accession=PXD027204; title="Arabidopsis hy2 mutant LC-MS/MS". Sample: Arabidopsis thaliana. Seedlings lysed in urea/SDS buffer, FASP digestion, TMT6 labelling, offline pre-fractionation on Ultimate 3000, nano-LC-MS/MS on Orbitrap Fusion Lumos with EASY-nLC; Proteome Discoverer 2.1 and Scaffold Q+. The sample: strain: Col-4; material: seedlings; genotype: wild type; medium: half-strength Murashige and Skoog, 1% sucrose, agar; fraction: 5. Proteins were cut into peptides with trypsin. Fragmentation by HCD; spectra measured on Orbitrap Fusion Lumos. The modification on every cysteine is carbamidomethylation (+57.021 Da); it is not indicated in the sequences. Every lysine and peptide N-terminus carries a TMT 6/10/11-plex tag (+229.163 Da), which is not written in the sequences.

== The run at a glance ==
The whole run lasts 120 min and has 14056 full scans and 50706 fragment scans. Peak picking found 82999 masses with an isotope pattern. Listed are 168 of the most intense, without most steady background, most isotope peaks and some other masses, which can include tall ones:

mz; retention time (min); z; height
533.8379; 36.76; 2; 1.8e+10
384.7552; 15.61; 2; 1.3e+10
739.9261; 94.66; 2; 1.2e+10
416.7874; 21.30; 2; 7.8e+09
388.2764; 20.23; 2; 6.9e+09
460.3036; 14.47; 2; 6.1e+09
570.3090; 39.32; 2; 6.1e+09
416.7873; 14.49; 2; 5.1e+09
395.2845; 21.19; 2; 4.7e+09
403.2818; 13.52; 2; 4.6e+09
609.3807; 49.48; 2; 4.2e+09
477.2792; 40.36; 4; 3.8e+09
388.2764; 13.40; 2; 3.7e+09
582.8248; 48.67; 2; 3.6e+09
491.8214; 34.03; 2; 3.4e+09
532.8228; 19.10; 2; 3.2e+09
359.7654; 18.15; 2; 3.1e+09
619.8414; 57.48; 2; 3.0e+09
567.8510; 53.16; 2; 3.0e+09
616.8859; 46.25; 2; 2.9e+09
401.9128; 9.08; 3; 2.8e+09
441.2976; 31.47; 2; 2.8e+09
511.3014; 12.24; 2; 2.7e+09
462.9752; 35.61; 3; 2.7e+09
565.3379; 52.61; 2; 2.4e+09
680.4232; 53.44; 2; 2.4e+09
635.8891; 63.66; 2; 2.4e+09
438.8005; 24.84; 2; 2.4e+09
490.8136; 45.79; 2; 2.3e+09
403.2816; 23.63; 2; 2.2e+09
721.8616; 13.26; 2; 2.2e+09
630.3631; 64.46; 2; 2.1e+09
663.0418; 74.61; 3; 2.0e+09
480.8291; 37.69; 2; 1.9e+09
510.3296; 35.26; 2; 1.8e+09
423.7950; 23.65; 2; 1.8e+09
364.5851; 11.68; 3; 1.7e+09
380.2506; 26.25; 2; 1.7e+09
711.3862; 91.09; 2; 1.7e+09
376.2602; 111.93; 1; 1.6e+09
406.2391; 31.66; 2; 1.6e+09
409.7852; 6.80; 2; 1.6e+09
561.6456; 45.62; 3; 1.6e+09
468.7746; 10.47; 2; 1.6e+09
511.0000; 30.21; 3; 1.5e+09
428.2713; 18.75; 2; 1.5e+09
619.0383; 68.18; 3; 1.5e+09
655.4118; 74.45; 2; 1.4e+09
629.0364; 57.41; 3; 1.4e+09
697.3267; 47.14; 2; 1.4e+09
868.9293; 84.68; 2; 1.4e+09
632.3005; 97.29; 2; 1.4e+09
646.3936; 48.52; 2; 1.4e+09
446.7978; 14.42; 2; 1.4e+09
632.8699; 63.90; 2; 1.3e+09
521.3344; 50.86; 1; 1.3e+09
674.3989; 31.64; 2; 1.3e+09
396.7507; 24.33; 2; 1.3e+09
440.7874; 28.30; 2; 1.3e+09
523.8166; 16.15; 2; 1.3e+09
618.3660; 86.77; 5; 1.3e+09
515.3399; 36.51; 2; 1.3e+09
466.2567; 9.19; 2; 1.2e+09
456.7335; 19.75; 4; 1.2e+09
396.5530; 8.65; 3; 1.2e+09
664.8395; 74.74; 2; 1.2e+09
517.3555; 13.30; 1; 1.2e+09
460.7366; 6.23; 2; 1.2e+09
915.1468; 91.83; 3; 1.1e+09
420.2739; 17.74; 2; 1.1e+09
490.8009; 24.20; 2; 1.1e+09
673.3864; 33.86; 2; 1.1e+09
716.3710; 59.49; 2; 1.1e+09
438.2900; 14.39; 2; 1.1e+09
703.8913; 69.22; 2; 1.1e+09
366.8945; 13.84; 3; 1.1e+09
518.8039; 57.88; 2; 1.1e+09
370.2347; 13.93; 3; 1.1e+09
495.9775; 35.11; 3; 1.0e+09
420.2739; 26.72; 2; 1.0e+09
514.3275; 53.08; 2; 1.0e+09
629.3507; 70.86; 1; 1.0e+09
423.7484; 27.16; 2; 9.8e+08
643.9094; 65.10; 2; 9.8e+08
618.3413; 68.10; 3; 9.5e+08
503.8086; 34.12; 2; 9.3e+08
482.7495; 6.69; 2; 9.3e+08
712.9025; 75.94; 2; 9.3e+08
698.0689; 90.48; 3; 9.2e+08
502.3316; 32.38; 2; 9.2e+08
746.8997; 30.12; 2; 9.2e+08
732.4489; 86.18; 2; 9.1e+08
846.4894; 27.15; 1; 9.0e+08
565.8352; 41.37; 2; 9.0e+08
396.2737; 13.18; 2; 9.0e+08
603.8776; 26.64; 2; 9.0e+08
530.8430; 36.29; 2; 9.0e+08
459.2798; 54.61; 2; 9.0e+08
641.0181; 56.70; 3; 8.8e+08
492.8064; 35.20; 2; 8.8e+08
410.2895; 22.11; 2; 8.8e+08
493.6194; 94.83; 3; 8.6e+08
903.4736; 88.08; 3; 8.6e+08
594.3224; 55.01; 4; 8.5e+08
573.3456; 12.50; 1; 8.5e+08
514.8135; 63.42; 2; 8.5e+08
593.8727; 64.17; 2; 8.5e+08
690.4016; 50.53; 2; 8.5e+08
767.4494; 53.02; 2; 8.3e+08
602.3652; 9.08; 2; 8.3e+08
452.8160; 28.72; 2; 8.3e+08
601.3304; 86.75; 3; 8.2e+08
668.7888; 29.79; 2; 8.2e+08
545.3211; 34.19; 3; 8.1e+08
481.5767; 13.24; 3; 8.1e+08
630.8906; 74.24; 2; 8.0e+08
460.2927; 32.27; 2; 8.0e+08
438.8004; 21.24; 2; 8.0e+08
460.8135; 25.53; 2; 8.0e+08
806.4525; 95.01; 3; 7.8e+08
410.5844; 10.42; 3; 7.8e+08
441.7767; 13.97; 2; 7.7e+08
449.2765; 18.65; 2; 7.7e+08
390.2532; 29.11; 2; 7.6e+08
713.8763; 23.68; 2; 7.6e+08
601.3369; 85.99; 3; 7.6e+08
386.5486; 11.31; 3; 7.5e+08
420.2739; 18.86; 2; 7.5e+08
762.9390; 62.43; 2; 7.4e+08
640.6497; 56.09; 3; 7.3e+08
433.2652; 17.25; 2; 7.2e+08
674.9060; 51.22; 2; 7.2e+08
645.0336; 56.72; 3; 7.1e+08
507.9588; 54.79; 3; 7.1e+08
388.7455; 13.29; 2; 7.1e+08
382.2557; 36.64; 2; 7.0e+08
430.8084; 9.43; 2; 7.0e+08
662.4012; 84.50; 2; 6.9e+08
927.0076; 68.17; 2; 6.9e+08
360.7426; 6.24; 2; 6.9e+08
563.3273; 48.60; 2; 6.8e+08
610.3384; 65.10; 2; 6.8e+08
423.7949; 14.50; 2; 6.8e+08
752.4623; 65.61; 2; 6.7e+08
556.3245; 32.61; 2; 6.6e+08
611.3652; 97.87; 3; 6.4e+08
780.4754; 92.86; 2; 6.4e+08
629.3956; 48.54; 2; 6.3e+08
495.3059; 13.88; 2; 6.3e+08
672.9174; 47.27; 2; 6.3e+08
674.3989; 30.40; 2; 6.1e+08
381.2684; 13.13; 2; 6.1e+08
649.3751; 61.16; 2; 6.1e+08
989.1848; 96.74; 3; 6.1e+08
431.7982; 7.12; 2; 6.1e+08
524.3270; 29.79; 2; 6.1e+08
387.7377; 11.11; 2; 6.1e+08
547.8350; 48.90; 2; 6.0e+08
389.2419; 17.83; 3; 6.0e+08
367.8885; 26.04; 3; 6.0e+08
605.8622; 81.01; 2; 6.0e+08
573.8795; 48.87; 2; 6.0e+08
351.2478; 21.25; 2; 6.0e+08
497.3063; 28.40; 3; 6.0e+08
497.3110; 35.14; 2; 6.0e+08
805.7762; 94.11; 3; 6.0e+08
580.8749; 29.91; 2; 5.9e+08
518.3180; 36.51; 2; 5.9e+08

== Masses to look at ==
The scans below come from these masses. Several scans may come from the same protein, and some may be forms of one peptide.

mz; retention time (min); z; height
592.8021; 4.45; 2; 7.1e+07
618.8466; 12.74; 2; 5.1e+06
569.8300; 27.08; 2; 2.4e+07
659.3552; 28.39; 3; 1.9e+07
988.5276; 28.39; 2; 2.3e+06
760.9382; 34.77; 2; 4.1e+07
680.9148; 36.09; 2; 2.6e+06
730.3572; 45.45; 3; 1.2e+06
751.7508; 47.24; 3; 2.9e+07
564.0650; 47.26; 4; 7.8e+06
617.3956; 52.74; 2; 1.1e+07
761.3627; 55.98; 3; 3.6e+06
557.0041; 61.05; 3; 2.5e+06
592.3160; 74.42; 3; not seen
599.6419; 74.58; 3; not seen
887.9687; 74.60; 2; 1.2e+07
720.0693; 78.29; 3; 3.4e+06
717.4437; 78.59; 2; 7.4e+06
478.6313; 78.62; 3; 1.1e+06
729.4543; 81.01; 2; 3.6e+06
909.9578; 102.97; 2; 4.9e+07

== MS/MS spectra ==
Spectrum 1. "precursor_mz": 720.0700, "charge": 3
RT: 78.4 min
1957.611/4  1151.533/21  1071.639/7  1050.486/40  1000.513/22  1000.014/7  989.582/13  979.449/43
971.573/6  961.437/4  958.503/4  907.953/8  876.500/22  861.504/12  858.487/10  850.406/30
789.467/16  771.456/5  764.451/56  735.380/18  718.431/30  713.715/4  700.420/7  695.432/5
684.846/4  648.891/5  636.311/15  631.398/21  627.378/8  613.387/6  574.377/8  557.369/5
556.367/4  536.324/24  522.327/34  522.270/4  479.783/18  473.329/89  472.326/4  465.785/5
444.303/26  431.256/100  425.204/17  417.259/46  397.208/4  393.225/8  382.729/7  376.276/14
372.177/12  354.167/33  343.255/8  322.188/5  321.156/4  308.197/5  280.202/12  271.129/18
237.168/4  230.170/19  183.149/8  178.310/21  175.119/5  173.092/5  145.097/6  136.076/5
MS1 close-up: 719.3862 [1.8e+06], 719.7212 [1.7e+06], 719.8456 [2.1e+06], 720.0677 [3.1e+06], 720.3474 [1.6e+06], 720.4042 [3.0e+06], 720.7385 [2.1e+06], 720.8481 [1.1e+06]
Peak assignments: 376.276 (y1 +K); 473.329 (y2 +P); 237.168 (y2++); 574.377 (y3 +T); 631.398 (y4 +G); 718.431 (y5 +S); 789.467 (y6 +A); 876.500 (y7 +S); 989.582 (y8 +L); 648.891 (y11++ +PPI); 343.255 (b1 +L); 444.303 (b2 +T); 695.432 (b5 +PPG); 556.367 (y3-H2O); 613.387 (y4-H2O); 700.420 (y5-H2O); 771.456 (y6-H2O); 858.487 (y7-H2O); 971.573 (y8-H2O); 764.451 (b6-H3PO4); 861.504 (b7-H3PO4); 1071.639 (b9-H3PO4); 308.197 (internal PPI); 230.170 (whole tag)
Best candidate: LTPPGS(+79.97)PPILSASGTPK - near certain

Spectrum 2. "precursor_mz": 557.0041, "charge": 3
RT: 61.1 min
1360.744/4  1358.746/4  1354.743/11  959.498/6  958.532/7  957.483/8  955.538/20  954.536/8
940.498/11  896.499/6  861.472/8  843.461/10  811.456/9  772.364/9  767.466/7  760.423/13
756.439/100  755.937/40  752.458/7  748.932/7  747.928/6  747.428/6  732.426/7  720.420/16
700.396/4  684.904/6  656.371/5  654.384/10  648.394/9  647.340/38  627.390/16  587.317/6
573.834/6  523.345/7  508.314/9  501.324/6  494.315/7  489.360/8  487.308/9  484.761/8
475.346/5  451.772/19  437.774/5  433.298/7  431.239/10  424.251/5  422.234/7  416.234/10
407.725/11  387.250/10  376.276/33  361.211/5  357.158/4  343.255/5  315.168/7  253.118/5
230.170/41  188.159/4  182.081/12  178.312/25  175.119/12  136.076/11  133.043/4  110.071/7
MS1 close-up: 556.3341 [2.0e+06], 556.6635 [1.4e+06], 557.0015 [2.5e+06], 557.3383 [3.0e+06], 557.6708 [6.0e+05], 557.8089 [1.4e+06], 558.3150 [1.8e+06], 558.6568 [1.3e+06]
Peak assignments: 376.276 (y1 +K); 523.345 (y2 +F); 654.384 (y3 +M); 767.466 (y4 +I); 627.390 (y6++ +KE); 684.904 (y7++ +D); 416.234 (b2 +AD); 387.250 (b3++ +K); 451.772 (b4++ +E); 508.314 (b5++ +I); 573.834 (b6++ +M); 230.170 (whole tag)
Best candidate: ADKEIMFK - near certain

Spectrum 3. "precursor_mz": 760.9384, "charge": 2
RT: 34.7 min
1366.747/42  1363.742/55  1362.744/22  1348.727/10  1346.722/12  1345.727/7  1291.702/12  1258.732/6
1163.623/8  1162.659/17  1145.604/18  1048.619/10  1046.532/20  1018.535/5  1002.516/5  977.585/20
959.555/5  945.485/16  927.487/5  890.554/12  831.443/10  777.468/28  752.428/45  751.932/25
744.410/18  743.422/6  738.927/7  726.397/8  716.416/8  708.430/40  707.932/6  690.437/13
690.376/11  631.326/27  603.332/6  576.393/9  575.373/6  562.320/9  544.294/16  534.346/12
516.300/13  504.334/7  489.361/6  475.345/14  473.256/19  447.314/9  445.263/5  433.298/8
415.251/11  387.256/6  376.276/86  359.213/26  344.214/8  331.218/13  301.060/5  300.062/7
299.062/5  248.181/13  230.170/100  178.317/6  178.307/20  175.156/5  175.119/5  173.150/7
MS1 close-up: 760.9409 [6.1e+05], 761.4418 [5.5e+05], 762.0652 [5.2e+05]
Peak assignments: 376.276 (y1 +K); 475.345 (y2 +V); 576.393 (y3 +T); 690.437 (y4 +N); 777.468 (y5 +S); 890.554 (y6 +L); 977.585 (y7 +S); 1048.619 (y8 +A); 1162.659 (y9 +N); 359.213 (b1 +E); 473.256 (b2 +N); 544.294 (b3 +A); 631.326 (b4 +S); 744.410 (b5 +L); 831.443 (b6 +S); 945.485 (b7 +N); 1046.532 (b8 +T); 1145.604 (b9 +V); 726.397 (b5-H2O); 331.218 (a1); 445.263 (a2); 516.300 (a3); 603.332 (a4); 716.416 (a5); 1018.535 (a8); 751.932 (precursor-H2O++); 752.428 (precursor-NH3++); 230.170 (whole tag)
Best candidate: ENASLSNTVK - near certain

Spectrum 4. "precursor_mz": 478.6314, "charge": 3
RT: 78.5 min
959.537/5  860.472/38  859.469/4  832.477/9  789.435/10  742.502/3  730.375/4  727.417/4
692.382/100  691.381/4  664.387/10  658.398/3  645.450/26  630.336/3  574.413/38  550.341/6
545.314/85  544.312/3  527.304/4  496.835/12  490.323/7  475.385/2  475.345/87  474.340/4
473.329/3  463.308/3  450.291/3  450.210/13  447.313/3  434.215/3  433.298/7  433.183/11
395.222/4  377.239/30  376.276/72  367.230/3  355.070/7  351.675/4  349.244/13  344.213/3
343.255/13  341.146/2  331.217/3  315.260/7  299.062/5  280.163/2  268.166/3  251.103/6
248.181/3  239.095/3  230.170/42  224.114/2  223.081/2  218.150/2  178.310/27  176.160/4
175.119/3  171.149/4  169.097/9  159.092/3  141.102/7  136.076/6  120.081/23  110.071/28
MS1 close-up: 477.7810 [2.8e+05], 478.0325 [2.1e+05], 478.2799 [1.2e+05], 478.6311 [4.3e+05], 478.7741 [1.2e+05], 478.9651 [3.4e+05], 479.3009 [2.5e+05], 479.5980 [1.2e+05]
Peak assignments: 376.276 (y1 +K); 475.345 (y2 +V); 574.413 (y3 +V); 645.450 (y4 +A); 742.502 (y5 +P); 343.255 (b1 +I); 545.314 (b3 +SD); 692.382 (b4 +F); 789.435 (b5 +P); 860.472 (b6 +A); 959.537 (b7 +V); 527.304 (b3-H2O); 315.260 (a1); 664.387 (a4); 832.477 (a6); 141.102 (internal PA-CO); 169.097 (internal PA); 268.166 (internal PAV); 120.081 (imm. F); 230.170 (whole tag)
Best candidate: ISDFPAVVK - near certain

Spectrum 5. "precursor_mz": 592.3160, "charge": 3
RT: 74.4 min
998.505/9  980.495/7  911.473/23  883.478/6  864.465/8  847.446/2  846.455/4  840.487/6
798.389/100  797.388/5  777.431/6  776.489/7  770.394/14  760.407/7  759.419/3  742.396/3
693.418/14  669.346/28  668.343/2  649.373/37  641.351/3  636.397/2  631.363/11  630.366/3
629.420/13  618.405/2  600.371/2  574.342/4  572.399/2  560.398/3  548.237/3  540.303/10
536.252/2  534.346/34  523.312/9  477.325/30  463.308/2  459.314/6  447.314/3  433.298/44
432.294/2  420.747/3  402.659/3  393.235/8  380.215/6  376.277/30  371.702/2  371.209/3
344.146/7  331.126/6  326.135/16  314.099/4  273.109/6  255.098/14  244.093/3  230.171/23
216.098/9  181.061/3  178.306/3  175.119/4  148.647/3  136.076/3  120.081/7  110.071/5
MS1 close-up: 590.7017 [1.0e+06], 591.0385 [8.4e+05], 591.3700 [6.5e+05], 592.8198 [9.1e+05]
Peak assignments: 376.277 (y1 +K); 433.298 (y2 +G); 534.346 (y3 +T); 649.373 (y4 +D); 777.431 (y5 +Q); 864.465 (y6 +S); 393.235 (b1 +Y); 540.303 (b2 +F); 669.346 (b3 +E); 798.389 (b4 +E); 911.473 (b5 +I); 998.505 (b6 +S); 631.363 (y4-H2O); 759.419 (y5-H2O); 760.407 (y5-NH3); 380.215 (y5-H2O++); 846.455 (y6-H2O); 847.446 (y6-NH3); 980.495 (b6-H2O); 641.351 (a3); 770.394 (a4); 883.478 (a5); 216.098 (internal SQ); 244.093 (internal QD); 331.126 (internal SQD); 120.081 (imm. F); 136.076 (imm. Y); 230.171 (whole tag)
Best candidate: YFEEISQDTGK - near certain

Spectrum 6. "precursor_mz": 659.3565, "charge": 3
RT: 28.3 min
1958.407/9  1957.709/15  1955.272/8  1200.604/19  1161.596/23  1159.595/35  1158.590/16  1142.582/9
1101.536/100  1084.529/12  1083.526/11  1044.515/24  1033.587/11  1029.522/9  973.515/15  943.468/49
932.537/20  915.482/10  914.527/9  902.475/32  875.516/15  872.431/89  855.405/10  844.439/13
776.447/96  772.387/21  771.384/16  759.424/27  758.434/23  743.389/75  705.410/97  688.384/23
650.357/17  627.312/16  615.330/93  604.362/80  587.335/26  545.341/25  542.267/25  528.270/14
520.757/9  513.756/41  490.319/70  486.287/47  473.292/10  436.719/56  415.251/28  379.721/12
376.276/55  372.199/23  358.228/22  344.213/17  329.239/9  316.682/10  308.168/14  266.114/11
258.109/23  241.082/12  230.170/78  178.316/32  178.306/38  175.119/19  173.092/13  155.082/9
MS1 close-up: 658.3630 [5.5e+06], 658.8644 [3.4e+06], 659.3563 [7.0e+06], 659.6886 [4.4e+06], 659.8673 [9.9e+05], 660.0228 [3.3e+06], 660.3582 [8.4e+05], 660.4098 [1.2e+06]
Peak assignments: 376.276 (y1 +K); 490.319 (y2 +N); 604.362 (y3 +N); 705.410 (y4 +T); 776.447 (y5 +A); 875.516 (y6 +V); 932.537 (y7 +G); 1033.587 (y8 +T); 358.228 (b1 +Q); 486.287 (b2 +Q); 615.330 (b3 +E); 743.389 (b4 +Q); 872.431 (b5 +E); 943.468 (b6 +A); 1044.515 (b7 +T); 1101.536 (b8 +G); 1200.604 (b9 +V); 473.292 (y2-NH3); 688.384 (y4-NH3); 758.434 (y5-H2O); 759.424 (y5-NH3); 379.721 (y5-H2O++); 914.527 (y7-H2O); 855.405 (b5-NH3); 1083.526 (b8-H2O); 587.335 (a3); 844.439 (a5); 155.082 (internal AT-H2O); 173.092 (internal AT); 258.109 (internal QE); 230.170 (whole tag); 1084.529 (b8-H2O isotope)
Best candidate: QQEQEATGVATNNK - near certain

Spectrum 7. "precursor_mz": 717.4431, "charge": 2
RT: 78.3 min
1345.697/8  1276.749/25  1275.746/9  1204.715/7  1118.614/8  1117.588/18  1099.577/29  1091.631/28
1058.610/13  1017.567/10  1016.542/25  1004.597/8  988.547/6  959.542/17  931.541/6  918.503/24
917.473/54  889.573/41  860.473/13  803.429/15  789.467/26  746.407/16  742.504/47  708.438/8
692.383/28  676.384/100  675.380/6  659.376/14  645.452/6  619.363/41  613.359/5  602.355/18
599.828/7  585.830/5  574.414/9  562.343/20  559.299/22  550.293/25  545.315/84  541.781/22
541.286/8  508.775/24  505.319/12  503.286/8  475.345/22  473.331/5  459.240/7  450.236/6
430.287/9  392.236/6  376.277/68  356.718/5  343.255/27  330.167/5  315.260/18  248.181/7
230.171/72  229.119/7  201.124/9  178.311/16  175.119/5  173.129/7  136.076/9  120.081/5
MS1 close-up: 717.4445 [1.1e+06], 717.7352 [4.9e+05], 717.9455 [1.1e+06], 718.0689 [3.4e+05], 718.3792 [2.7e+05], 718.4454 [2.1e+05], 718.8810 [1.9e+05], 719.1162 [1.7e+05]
Same neutral mass as scan 4, at another charge and at about the same time. The peaks in common include scan 4's b4, b6, b7, y1, y2, y3, y4 and y5.
Peak assignments: 376.277 (y1 +K); 475.345 (y2 +V); 574.414 (y3 +V); 645.452 (y4 +A); 742.504 (y5 +P); 889.573 (y6 +F); 1004.597 (y7 +D); 1091.631 (y8 +S); 343.255 (b1 +I); 430.287 (b2 +S); 545.315 (b3 +D); 692.383 (b4 +F); 860.473 (b6 +PA); 959.542 (b7 +V); 1058.610 (b8 +V); 315.260 (a1); 931.541 (a7); 708.438 (precursor-H2O++); 120.081 (imm. F); 230.171 (whole tag)
Best candidate: ISDFPAVVK - near certain

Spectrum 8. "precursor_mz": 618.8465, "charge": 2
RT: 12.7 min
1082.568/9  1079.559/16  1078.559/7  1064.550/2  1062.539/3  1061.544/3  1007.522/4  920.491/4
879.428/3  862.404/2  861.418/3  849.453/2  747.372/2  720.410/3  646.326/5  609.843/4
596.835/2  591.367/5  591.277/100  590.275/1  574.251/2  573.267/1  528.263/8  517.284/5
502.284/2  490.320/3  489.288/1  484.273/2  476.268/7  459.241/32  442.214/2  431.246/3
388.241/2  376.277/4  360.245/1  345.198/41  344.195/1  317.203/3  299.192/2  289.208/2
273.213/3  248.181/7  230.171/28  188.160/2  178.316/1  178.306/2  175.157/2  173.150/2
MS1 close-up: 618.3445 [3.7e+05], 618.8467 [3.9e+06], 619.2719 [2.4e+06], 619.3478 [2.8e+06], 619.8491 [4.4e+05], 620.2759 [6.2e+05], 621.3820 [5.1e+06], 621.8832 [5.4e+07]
Peak assignments: 376.277 (y1 +K); 490.320 (y2 +N); 591.367 (y3 +T); 720.410 (y4 +E); 849.453 (y5 +E); 920.491 (y6 +A); 317.203 (b1 +S); 388.241 (b2 +A); 517.284 (b3 +E); 646.326 (b4 +E); 747.372 (b5 +T); 861.418 (b6 +N); 289.208 (a1); 360.245 (a2); 489.288 (a3); 609.843 (precursor-H2O++); 230.171 (whole tag)
Best candidate: SAEETNK - very likely

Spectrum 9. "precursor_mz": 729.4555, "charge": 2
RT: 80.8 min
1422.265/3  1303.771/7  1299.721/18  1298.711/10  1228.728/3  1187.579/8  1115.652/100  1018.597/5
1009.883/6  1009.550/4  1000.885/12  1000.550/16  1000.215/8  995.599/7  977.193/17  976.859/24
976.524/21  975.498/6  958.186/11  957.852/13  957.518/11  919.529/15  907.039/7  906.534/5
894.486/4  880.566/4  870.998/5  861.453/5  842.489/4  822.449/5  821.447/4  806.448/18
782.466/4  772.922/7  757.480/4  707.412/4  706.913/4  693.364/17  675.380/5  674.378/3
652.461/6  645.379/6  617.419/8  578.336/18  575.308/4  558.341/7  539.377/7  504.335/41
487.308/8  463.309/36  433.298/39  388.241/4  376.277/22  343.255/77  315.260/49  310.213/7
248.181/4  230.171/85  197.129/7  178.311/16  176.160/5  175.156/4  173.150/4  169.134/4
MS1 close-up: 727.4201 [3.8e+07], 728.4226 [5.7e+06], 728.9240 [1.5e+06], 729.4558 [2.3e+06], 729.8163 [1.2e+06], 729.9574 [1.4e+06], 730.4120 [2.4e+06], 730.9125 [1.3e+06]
Peak assignments: 376.277 (y1 +K); 463.309 (y2 +S); 578.336 (y3 +D); 693.364 (y4 +D); 806.448 (y5 +L); 919.529 (y6 +I); 1018.597 (y7 +V); 1115.652 (y8 +P); 343.255 (b1 +I); 539.377 (b3 +PV); 652.461 (b4 +I); 880.566 (b6 +LD); 995.599 (b7 +D); 315.260 (a1); 169.134 (internal PV-CO); 197.129 (internal PV); 310.213 (internal PVI); 230.171 (whole tag)
Best candidate: IPVILDDSK - near certain
Likely interfering peptide: SAVASSENPDKPIALAVERPTYDGVIAGK (5+), giving 388.241 (b2); 433.298 (y2); 487.308 (b3); 504.335 (y3); 617.419 (y4); 645.379 (b5); 861.453 (b7); 975.498 (b8); 1187.579 (b10)

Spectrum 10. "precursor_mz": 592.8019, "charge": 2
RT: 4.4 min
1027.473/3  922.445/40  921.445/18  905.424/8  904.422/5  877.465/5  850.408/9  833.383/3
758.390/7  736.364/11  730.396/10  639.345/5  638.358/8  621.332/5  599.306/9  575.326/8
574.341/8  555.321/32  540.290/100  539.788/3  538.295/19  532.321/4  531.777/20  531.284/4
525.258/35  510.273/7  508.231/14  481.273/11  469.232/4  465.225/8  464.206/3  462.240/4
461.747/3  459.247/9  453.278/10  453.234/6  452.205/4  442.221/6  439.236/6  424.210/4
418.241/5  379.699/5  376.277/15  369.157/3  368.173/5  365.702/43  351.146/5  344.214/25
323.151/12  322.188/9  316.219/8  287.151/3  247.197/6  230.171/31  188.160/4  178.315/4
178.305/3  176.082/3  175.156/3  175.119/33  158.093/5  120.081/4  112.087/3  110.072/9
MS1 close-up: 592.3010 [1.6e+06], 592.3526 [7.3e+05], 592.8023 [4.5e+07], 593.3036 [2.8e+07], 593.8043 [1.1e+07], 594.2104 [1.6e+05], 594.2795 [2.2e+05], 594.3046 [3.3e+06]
Peak assignments: none made
Best candidate: unknown

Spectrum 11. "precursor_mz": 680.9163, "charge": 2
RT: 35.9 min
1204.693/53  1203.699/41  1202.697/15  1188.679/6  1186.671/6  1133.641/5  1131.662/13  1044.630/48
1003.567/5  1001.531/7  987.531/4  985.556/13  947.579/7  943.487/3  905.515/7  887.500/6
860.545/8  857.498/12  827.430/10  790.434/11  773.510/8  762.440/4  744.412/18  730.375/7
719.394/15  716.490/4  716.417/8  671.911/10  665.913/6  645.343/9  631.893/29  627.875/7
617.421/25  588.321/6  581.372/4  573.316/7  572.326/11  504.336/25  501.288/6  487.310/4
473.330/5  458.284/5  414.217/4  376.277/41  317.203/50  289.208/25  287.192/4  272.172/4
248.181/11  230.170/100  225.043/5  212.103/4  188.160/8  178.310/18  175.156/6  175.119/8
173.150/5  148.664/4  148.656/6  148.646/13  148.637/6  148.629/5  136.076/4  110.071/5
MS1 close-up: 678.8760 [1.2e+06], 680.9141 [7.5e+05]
Peak assignments: 376.277 (y1 +K); 504.336 (y2 +Q); 617.421 (y3 +L); 716.490 (y4 +V); 773.510 (y5 +G); 860.545 (y6 +S); 947.579 (y7 +S); 1044.630 (y8 +P); 317.203 (b1 +S); 501.288 (b3 +PS); 588.321 (b4 +S); 645.343 (b5 +G); 744.412 (b6 +V); 857.498 (b7 +L); 985.556 (b8 +Q); 487.310 (y2-NH3); 289.208 (a1); 716.417 (a6); 671.911 (precursor-H2O++); 230.170 (whole tag)
Best candidate: SPSSGVLQK - near certain

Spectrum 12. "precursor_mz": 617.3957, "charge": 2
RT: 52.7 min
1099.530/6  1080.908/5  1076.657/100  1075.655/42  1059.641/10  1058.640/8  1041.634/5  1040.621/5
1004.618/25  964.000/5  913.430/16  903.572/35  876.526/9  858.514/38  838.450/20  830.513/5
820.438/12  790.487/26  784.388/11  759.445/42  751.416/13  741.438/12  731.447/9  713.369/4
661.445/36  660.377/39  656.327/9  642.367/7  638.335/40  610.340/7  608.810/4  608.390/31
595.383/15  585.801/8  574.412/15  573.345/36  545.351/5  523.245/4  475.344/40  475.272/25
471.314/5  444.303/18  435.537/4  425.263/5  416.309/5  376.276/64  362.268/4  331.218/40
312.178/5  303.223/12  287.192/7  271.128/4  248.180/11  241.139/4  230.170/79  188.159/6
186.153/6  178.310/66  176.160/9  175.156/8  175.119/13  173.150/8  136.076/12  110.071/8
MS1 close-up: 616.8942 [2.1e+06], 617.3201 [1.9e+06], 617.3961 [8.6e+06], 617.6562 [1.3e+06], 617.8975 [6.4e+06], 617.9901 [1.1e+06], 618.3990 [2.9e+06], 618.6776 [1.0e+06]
Peak assignments: 376.276 (y1 +K); 475.344 (y2 +V); 574.412 (y3 +V); 661.445 (y4 +S); 790.487 (y5 +E); 903.572 (y6 +L); 331.218 (b1 +T); 444.303 (b2 +L); 573.345 (b3 +E); 660.377 (b4 +S); 759.445 (b5 +V); 858.514 (b6 +V); 642.367 (b4-H2O); 741.438 (b5-H2O); 303.223 (a1); 416.309 (a2); 545.351 (a3); 731.447 (a5); 608.390 (precursor-H2O++); 230.170 (whole tag)
Best candidate: TLESVVK - near certain
Likely interfering peptide: SSAYLSVEQACIHR (3+), giving 175.119 (y1); 312.178 (y2); 425.263 (y3); 475.272 (b3); 638.335 (b4); 656.327 (y5); 751.416 (b5); 784.388 (y6); 838.450 (b6); 913.430 (y7); 1099.530 (y9)

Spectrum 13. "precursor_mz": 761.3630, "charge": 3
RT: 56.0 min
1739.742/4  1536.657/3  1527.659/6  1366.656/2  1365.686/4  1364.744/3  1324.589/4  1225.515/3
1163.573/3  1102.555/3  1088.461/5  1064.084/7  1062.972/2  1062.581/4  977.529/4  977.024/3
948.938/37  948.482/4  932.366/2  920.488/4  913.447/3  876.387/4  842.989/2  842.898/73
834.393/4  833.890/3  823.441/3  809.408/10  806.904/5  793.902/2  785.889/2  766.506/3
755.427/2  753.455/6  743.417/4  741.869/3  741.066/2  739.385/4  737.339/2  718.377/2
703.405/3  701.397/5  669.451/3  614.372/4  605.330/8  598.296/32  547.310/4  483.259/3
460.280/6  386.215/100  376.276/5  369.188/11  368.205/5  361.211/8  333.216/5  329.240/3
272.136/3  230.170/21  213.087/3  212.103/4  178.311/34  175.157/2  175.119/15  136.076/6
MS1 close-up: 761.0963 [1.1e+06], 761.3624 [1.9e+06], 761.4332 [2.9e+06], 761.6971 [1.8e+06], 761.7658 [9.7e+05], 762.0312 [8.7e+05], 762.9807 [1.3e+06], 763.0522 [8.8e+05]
Peak assignments: 175.119 (y1 +R); 386.215 (y3 +PN); 598.296 (y5 +PD); 737.339 (y13++); 361.211 (b1 +M); 460.280 (b2 +V); 547.310 (b3 +S); 809.408 (b5 +FD); 483.259 (b6++ +R); 741.869 (b11++); 842.898 (b13++ +SD); 948.938 (b15++ +PD); 272.136 (y2-NH3); 368.205 (y3-H2O); 369.188 (y3-NH3); 948.482 (b6-NH3); 1102.555 (b8-NH3); 833.890 (b13-H2O++); 333.216 (a1); 212.103 (internal PN); 213.087 (internal DP); 136.076 (imm. Y); 230.170 (whole tag); 834.393 (b13-H2O++ isotope)
Best candidate: MVSFDRPGYAESDPDPNR - near certain

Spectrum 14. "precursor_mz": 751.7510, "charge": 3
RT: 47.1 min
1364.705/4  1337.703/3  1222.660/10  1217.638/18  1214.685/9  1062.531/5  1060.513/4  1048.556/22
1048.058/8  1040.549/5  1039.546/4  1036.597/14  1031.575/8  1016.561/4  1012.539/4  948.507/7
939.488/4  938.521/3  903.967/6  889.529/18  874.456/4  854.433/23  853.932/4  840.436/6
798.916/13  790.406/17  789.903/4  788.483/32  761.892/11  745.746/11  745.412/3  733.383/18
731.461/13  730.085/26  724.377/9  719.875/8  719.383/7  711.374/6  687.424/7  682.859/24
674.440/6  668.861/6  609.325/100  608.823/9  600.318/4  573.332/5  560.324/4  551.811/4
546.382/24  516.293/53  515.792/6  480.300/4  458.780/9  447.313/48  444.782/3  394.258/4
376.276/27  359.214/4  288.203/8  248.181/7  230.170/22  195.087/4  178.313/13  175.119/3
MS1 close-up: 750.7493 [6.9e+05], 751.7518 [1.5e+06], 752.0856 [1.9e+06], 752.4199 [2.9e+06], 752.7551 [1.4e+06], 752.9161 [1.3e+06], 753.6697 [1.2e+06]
Peak assignments: 376.276 (y1 +K); 447.313 (y2 +A); 546.382 (y3 +V); 674.440 (y4 +Q); 731.461 (y5 +G); 788.483 (y6 +G); 889.529 (y7 +T); 1036.597 (y8 +F); 1222.660 (y10 +AD); 359.214 (b1 +E); 394.258 (b3++ +KA); 458.780 (b4++ +E); 1031.575 (b5 +D); 516.293 (b5++); 551.811 (b6++ +A); 1217.638 (b7 +D); 609.325 (b7++); 1364.705 (b8 +F); 682.859 (b8++); 733.383 (b9++ +T); 761.892 (b10++ +G); 790.406 (b11++ +G); 854.433 (b12++ +Q); 903.967 (b13++ +V); 939.488 (b14++ +A); 600.318 (b7-H2O++); 724.377 (b9-H2O++); 745.746 (precursor-H2O+++); 230.170 (whole tag)
Best candidate: EKAEDADFTGGQVAK - near certain

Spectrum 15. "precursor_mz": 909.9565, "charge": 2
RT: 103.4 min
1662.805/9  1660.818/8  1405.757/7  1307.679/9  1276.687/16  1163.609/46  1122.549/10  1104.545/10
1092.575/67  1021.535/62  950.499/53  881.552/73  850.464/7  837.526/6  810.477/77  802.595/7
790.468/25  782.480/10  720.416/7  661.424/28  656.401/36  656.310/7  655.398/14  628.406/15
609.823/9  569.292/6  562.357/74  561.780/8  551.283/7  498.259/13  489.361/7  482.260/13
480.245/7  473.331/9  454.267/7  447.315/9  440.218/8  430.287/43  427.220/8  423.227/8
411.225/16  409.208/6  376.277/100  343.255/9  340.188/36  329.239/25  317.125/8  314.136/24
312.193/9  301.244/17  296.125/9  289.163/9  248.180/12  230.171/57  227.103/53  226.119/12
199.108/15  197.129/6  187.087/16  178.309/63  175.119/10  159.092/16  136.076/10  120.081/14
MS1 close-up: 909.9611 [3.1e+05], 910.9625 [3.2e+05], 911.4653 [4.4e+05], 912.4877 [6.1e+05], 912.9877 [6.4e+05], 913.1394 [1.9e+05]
Peak assignments: none made
Best candidate: not identified

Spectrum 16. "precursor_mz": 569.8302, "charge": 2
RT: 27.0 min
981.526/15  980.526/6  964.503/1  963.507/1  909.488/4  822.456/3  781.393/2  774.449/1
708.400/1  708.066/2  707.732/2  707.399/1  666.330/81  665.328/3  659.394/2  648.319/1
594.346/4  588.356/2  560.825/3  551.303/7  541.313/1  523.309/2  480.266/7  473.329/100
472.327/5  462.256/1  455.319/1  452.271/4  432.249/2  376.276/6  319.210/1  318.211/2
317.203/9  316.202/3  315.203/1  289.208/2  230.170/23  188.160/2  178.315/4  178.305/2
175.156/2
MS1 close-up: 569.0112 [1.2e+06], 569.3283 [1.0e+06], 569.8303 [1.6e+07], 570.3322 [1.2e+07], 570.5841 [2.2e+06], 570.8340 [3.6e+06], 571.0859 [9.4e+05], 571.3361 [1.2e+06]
Peak assignments: none made
Best candidate: no confident match

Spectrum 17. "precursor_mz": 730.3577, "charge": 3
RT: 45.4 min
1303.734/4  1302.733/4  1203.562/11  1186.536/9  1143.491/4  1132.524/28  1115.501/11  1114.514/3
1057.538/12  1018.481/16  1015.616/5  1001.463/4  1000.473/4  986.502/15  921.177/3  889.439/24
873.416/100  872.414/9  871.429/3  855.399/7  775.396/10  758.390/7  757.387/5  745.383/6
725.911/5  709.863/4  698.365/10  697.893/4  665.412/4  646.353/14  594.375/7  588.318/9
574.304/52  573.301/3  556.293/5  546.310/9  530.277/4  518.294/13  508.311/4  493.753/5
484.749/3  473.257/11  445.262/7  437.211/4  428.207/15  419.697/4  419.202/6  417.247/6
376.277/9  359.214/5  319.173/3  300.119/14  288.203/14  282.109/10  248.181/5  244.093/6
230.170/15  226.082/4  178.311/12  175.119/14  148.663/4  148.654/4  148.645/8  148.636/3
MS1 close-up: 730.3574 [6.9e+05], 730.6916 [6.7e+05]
Peak assignments: 175.119 (y1 +R); 288.203 (y2 +L); 417.247 (y3 +E); 518.294 (y4 +T); 646.353 (y5 +Q); 775.396 (y6 +E); 889.439 (y7 +N); 1018.481 (y8 +E); 1132.524 (y9 +N); 1203.562 (y10 +A); 359.214 (b1 +E); 473.257 (b2 +N); 574.304 (b3 +T); 758.390 (b5 +PS); 873.416 (b6 +D); 986.502 (b7 +L); 1057.538 (b8 +A); 757.387 (y6-H2O); 871.429 (y7-H2O); 872.414 (y7-NH3); 1000.473 (y8-H2O); 1001.463 (y8-NH3); 1114.514 (y9-H2O); 1115.501 (y9-NH3); 1186.536 (y10-NH3); 556.293 (b3-H2O); 855.399 (b6-H2O); 445.262 (a2); 546.310 (a3); 226.082 (internal NE-H2O); 244.093 (internal NE); 282.109 (internal PSD-H2O); 300.119 (internal PSD); 230.170 (whole tag)
Best candidate: ENTPSDLANENEQTELR - near certain

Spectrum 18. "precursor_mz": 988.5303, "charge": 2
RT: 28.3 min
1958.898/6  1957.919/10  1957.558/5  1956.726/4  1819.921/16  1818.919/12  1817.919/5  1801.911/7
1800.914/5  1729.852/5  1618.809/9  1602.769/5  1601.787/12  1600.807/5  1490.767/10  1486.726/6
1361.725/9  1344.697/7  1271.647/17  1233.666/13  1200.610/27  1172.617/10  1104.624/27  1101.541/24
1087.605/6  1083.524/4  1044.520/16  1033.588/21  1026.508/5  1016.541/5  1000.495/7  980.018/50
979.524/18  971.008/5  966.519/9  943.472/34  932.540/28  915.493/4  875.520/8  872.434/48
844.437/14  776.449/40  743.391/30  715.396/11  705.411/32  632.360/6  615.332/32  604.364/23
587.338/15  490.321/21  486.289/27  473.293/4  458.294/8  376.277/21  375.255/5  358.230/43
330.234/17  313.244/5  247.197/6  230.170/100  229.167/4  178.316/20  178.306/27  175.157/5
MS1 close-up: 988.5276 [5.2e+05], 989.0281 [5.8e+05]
The same neutral mass as scan 6, at another charge and at about the same time. Shared peaks include that scan's y1, y2, y3, y4, y5, y6, y7 and y8.
Peak assignments: 376.277 (y1 +K); 490.321 (y2 +N); 604.364 (y3 +N); 705.411 (y4 +T); 776.449 (y5 +A); 875.520 (y6 +V); 932.540 (y7 +G); 1033.588 (y8 +T); 1104.624 (y9 +A); 1233.666 (y10 +E); 1361.725 (y11 +Q); 1490.767 (y12 +E); 358.230 (b1 +Q); 486.289 (b2 +Q); 615.332 (b3 +E); 743.391 (b4 +Q); 872.434 (b5 +E); 943.472 (b6 +A); 1044.520 (b7 +T); 1101.541 (b8 +G); 1200.610 (b9 +V); 1271.647 (b10 +A); 1486.726 (b12 +TN); 473.293 (y2-NH3); 1087.605 (y9-NH3); 1344.697 (y11-NH3); 1026.508 (b7-H2O); 1083.524 (b8-H2O); 330.234 (a1); 458.294 (a2); 587.338 (a3); 715.396 (a4); 844.437 (a5); 1172.617 (a9); 979.524 (precursor-H2O++); 980.018 (precursor-NH3++); 230.170 (whole tag)
Best candidate: QQEQEATGVATNNK - near certain

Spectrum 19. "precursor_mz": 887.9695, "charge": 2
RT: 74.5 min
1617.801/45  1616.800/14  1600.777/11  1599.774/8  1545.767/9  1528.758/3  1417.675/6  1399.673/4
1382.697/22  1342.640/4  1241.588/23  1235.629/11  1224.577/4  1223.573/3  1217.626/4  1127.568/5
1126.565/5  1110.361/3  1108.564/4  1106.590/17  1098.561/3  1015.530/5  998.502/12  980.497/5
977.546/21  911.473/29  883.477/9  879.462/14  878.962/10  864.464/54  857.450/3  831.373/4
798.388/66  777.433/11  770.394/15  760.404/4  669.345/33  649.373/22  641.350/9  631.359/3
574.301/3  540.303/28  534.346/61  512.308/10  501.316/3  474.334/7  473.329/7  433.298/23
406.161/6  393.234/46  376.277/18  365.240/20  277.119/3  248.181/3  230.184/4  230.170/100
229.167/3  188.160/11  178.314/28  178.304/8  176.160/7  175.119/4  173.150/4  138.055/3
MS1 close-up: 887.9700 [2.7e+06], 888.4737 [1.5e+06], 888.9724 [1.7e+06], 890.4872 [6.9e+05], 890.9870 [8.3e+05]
Same neutral mass as scan 5, in a different charge state and at about the same time. Recurring here: that scan's b5, b6, y1, y2, y3, y4, y5 and y6.
Peak assignments: 376.277 (y1 +K); 433.298 (y2 +G); 534.346 (y3 +T); 649.373 (y4 +D); 777.433 (y5 +Q); 864.464 (y6 +S); 977.546 (y7 +I); 1106.590 (y8 +E); 1235.629 (y9 +E); 1382.697 (y10 +F); 393.234 (b1 +Y); 540.303 (b2 +F); 669.345 (b3 +E); 798.388 (b4 +E); 911.473 (b5 +I); 998.502 (b6 +S); 1126.565 (b7 +Q); 1241.588 (b8 +D); 1342.640 (b9 +T); 631.359 (y4-H2O); 760.404 (y5-NH3); 1217.626 (y9-H2O); 980.497 (b6-H2O); 1223.573 (b8-H2O); 365.240 (a1); 512.308 (a2); 641.350 (a3); 770.394 (a4); 883.477 (a5); 1098.561 (a7); 878.962 (precursor-H2O++); 879.462 (precursor-NH3++); 277.119 (internal FE); 406.161 (internal FEE); 230.170 (whole tag); 1127.568 (b7 isotope); 1224.577 (b8-H2O isotope)
Best candidate: YFEEISQDTGK - near certain

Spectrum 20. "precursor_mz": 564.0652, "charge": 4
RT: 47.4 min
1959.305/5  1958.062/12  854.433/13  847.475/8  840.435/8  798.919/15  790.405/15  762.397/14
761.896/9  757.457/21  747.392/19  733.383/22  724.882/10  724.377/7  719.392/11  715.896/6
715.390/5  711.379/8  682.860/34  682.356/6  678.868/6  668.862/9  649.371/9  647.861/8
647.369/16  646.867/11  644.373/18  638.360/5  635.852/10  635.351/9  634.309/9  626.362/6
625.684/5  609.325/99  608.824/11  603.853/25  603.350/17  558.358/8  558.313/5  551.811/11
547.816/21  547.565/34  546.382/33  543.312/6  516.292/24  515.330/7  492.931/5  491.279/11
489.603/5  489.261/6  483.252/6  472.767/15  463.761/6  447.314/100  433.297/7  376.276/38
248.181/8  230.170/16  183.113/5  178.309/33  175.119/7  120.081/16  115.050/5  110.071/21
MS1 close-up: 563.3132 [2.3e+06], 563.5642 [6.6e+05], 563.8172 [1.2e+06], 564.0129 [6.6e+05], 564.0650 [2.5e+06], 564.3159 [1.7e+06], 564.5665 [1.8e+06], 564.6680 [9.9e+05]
The same neutral mass as scan 14, at another charge and at about the same time. Shared peaks include that scan's b8++, b9++, b10++, b11++, b12++, y1, y2 and y3.
Peak assignments: 376.276 (y1 +K); 447.314 (y2 +A); 546.382 (y3 +V); 516.292 (b5++); 551.811 (b6++ +A); 609.325 (b7++ +D); 682.860 (b8++ +F); 733.383 (b9++ +T); 761.896 (b10++ +G); 790.405 (b11++ +G); 854.433 (b12++ +Q); 724.377 (b9-H2O++); 115.050 (internal GG); 120.081 (imm. F); 230.170 (whole tag); 724.882 (b9-H2O++ isotope); 762.397 (b10++ isotope)
Best candidate: EKAEDADFTGGQVAK - near certain

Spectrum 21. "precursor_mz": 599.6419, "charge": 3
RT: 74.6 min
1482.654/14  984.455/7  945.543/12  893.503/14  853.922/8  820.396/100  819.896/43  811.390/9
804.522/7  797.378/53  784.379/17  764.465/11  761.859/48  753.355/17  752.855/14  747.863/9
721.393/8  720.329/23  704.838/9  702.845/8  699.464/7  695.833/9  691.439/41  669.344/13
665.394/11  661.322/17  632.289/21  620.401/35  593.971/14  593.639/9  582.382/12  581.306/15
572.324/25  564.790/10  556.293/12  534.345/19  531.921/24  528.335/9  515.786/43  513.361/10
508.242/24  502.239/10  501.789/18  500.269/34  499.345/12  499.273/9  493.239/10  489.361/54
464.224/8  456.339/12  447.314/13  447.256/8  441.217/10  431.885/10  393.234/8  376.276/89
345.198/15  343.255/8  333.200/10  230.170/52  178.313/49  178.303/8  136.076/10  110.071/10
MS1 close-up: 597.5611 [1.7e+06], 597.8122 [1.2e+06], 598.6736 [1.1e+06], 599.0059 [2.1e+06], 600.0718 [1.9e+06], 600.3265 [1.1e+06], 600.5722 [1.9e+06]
Relative to scan 5, the neutral mass is about 21.98 Da heavier. Recurring here: scan 5's b1, b3, y1 and y3.
Peak assignments: 376.276 (y1 +K); 534.345 (y3 +TG); 500.269 (y7++); 564.790 (y8++ +E); 702.845 (y10++ +FE); 393.234 (b1 +Y); 669.344 (b3 +FE); 593.639 (precursor-H2O+++); 593.971 (precursor-NH3+++); 136.076 (imm. Y); 230.170 (whole tag)
Best candidate: YFEEISQDTGK with a sodium ion in place of a proton (+21.982 Da) (unlocalised) - very likely

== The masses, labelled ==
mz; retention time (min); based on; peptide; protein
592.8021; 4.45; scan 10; unassigned; -
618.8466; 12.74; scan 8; SAEETNK; Expressed protein (O80780)
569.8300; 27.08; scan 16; unassigned; -
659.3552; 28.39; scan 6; QQEQEATGVATNNK; Expressed protein (O80780)
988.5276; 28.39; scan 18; QQEQEATGVATNNK; Expressed protein (O80780)
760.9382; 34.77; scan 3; ENASLSNTVK; At4g15545
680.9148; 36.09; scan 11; SPSSGVLQK; At2g36290 (Q84VY8)
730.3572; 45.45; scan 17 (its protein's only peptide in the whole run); ENTPSDLANENEQTELR; NIH (rests on one peptide)
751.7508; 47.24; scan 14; EKAEDADFTGGQVAK; Expressed protein (O80780)
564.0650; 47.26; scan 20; EKAEDADFTGGQVAK; Expressed protein (O80780)
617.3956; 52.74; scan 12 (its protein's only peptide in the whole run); TLESVVK; MSR2 (rests on one peptide)
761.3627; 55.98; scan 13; MVSFDRPGYAESDPDPNR; At2g36290 (Q84VY8)
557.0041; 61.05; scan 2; ADKEIMFK; At2g36290 (Q84VY8)
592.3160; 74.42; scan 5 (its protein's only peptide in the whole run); YFEEISQDTGK; ERF1-1 (or a close relative) (rests on one peptide)
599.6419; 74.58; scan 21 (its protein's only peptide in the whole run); YFEEISQDTGK and a sodium ion in place of a proton (+21.982 Da), position not fixed by the fragments; ERF1-1 (or a close relative) (rests on one peptide)
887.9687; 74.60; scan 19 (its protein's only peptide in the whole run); YFEEISQDTGK; ERF1-1 (or a close relative) (rests on one peptide)
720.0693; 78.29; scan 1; LTPPGS(+79.97)PPILSASGTPK; At4g15545
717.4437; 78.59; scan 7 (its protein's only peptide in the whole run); ISDFPAVVK; SWI3C (rests on one peptide)
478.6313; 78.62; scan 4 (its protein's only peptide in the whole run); ISDFPAVVK; SWI3C (rests on one peptide)
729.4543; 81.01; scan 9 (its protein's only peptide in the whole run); IPVILDDSK; non-specific serine/threonine protein kinase (A0A7G2EUD6) (rests on one peptide)
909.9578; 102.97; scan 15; unassigned; -

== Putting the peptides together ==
- Scans 1 and 3: 2 peptides of Uncharacterized protein At4g15545 (At4g15545, Q93W28). These scans cover residues 110-119 and 212-228 of its 337 residues.
- Scans 2, 11 and 13: 3 peptides of At2g36290 (At2g36290, Q84VY8). These scans cover residues 38-46, 139-156 and 273-280 of its 390 residues.
- Scans 6, 8, 14, 18 and 20: 3 peptides of Expressed protein (At2g34310, O80780). These scans cover residues 15-28, 81-95 and 190-196 of its 242 residues.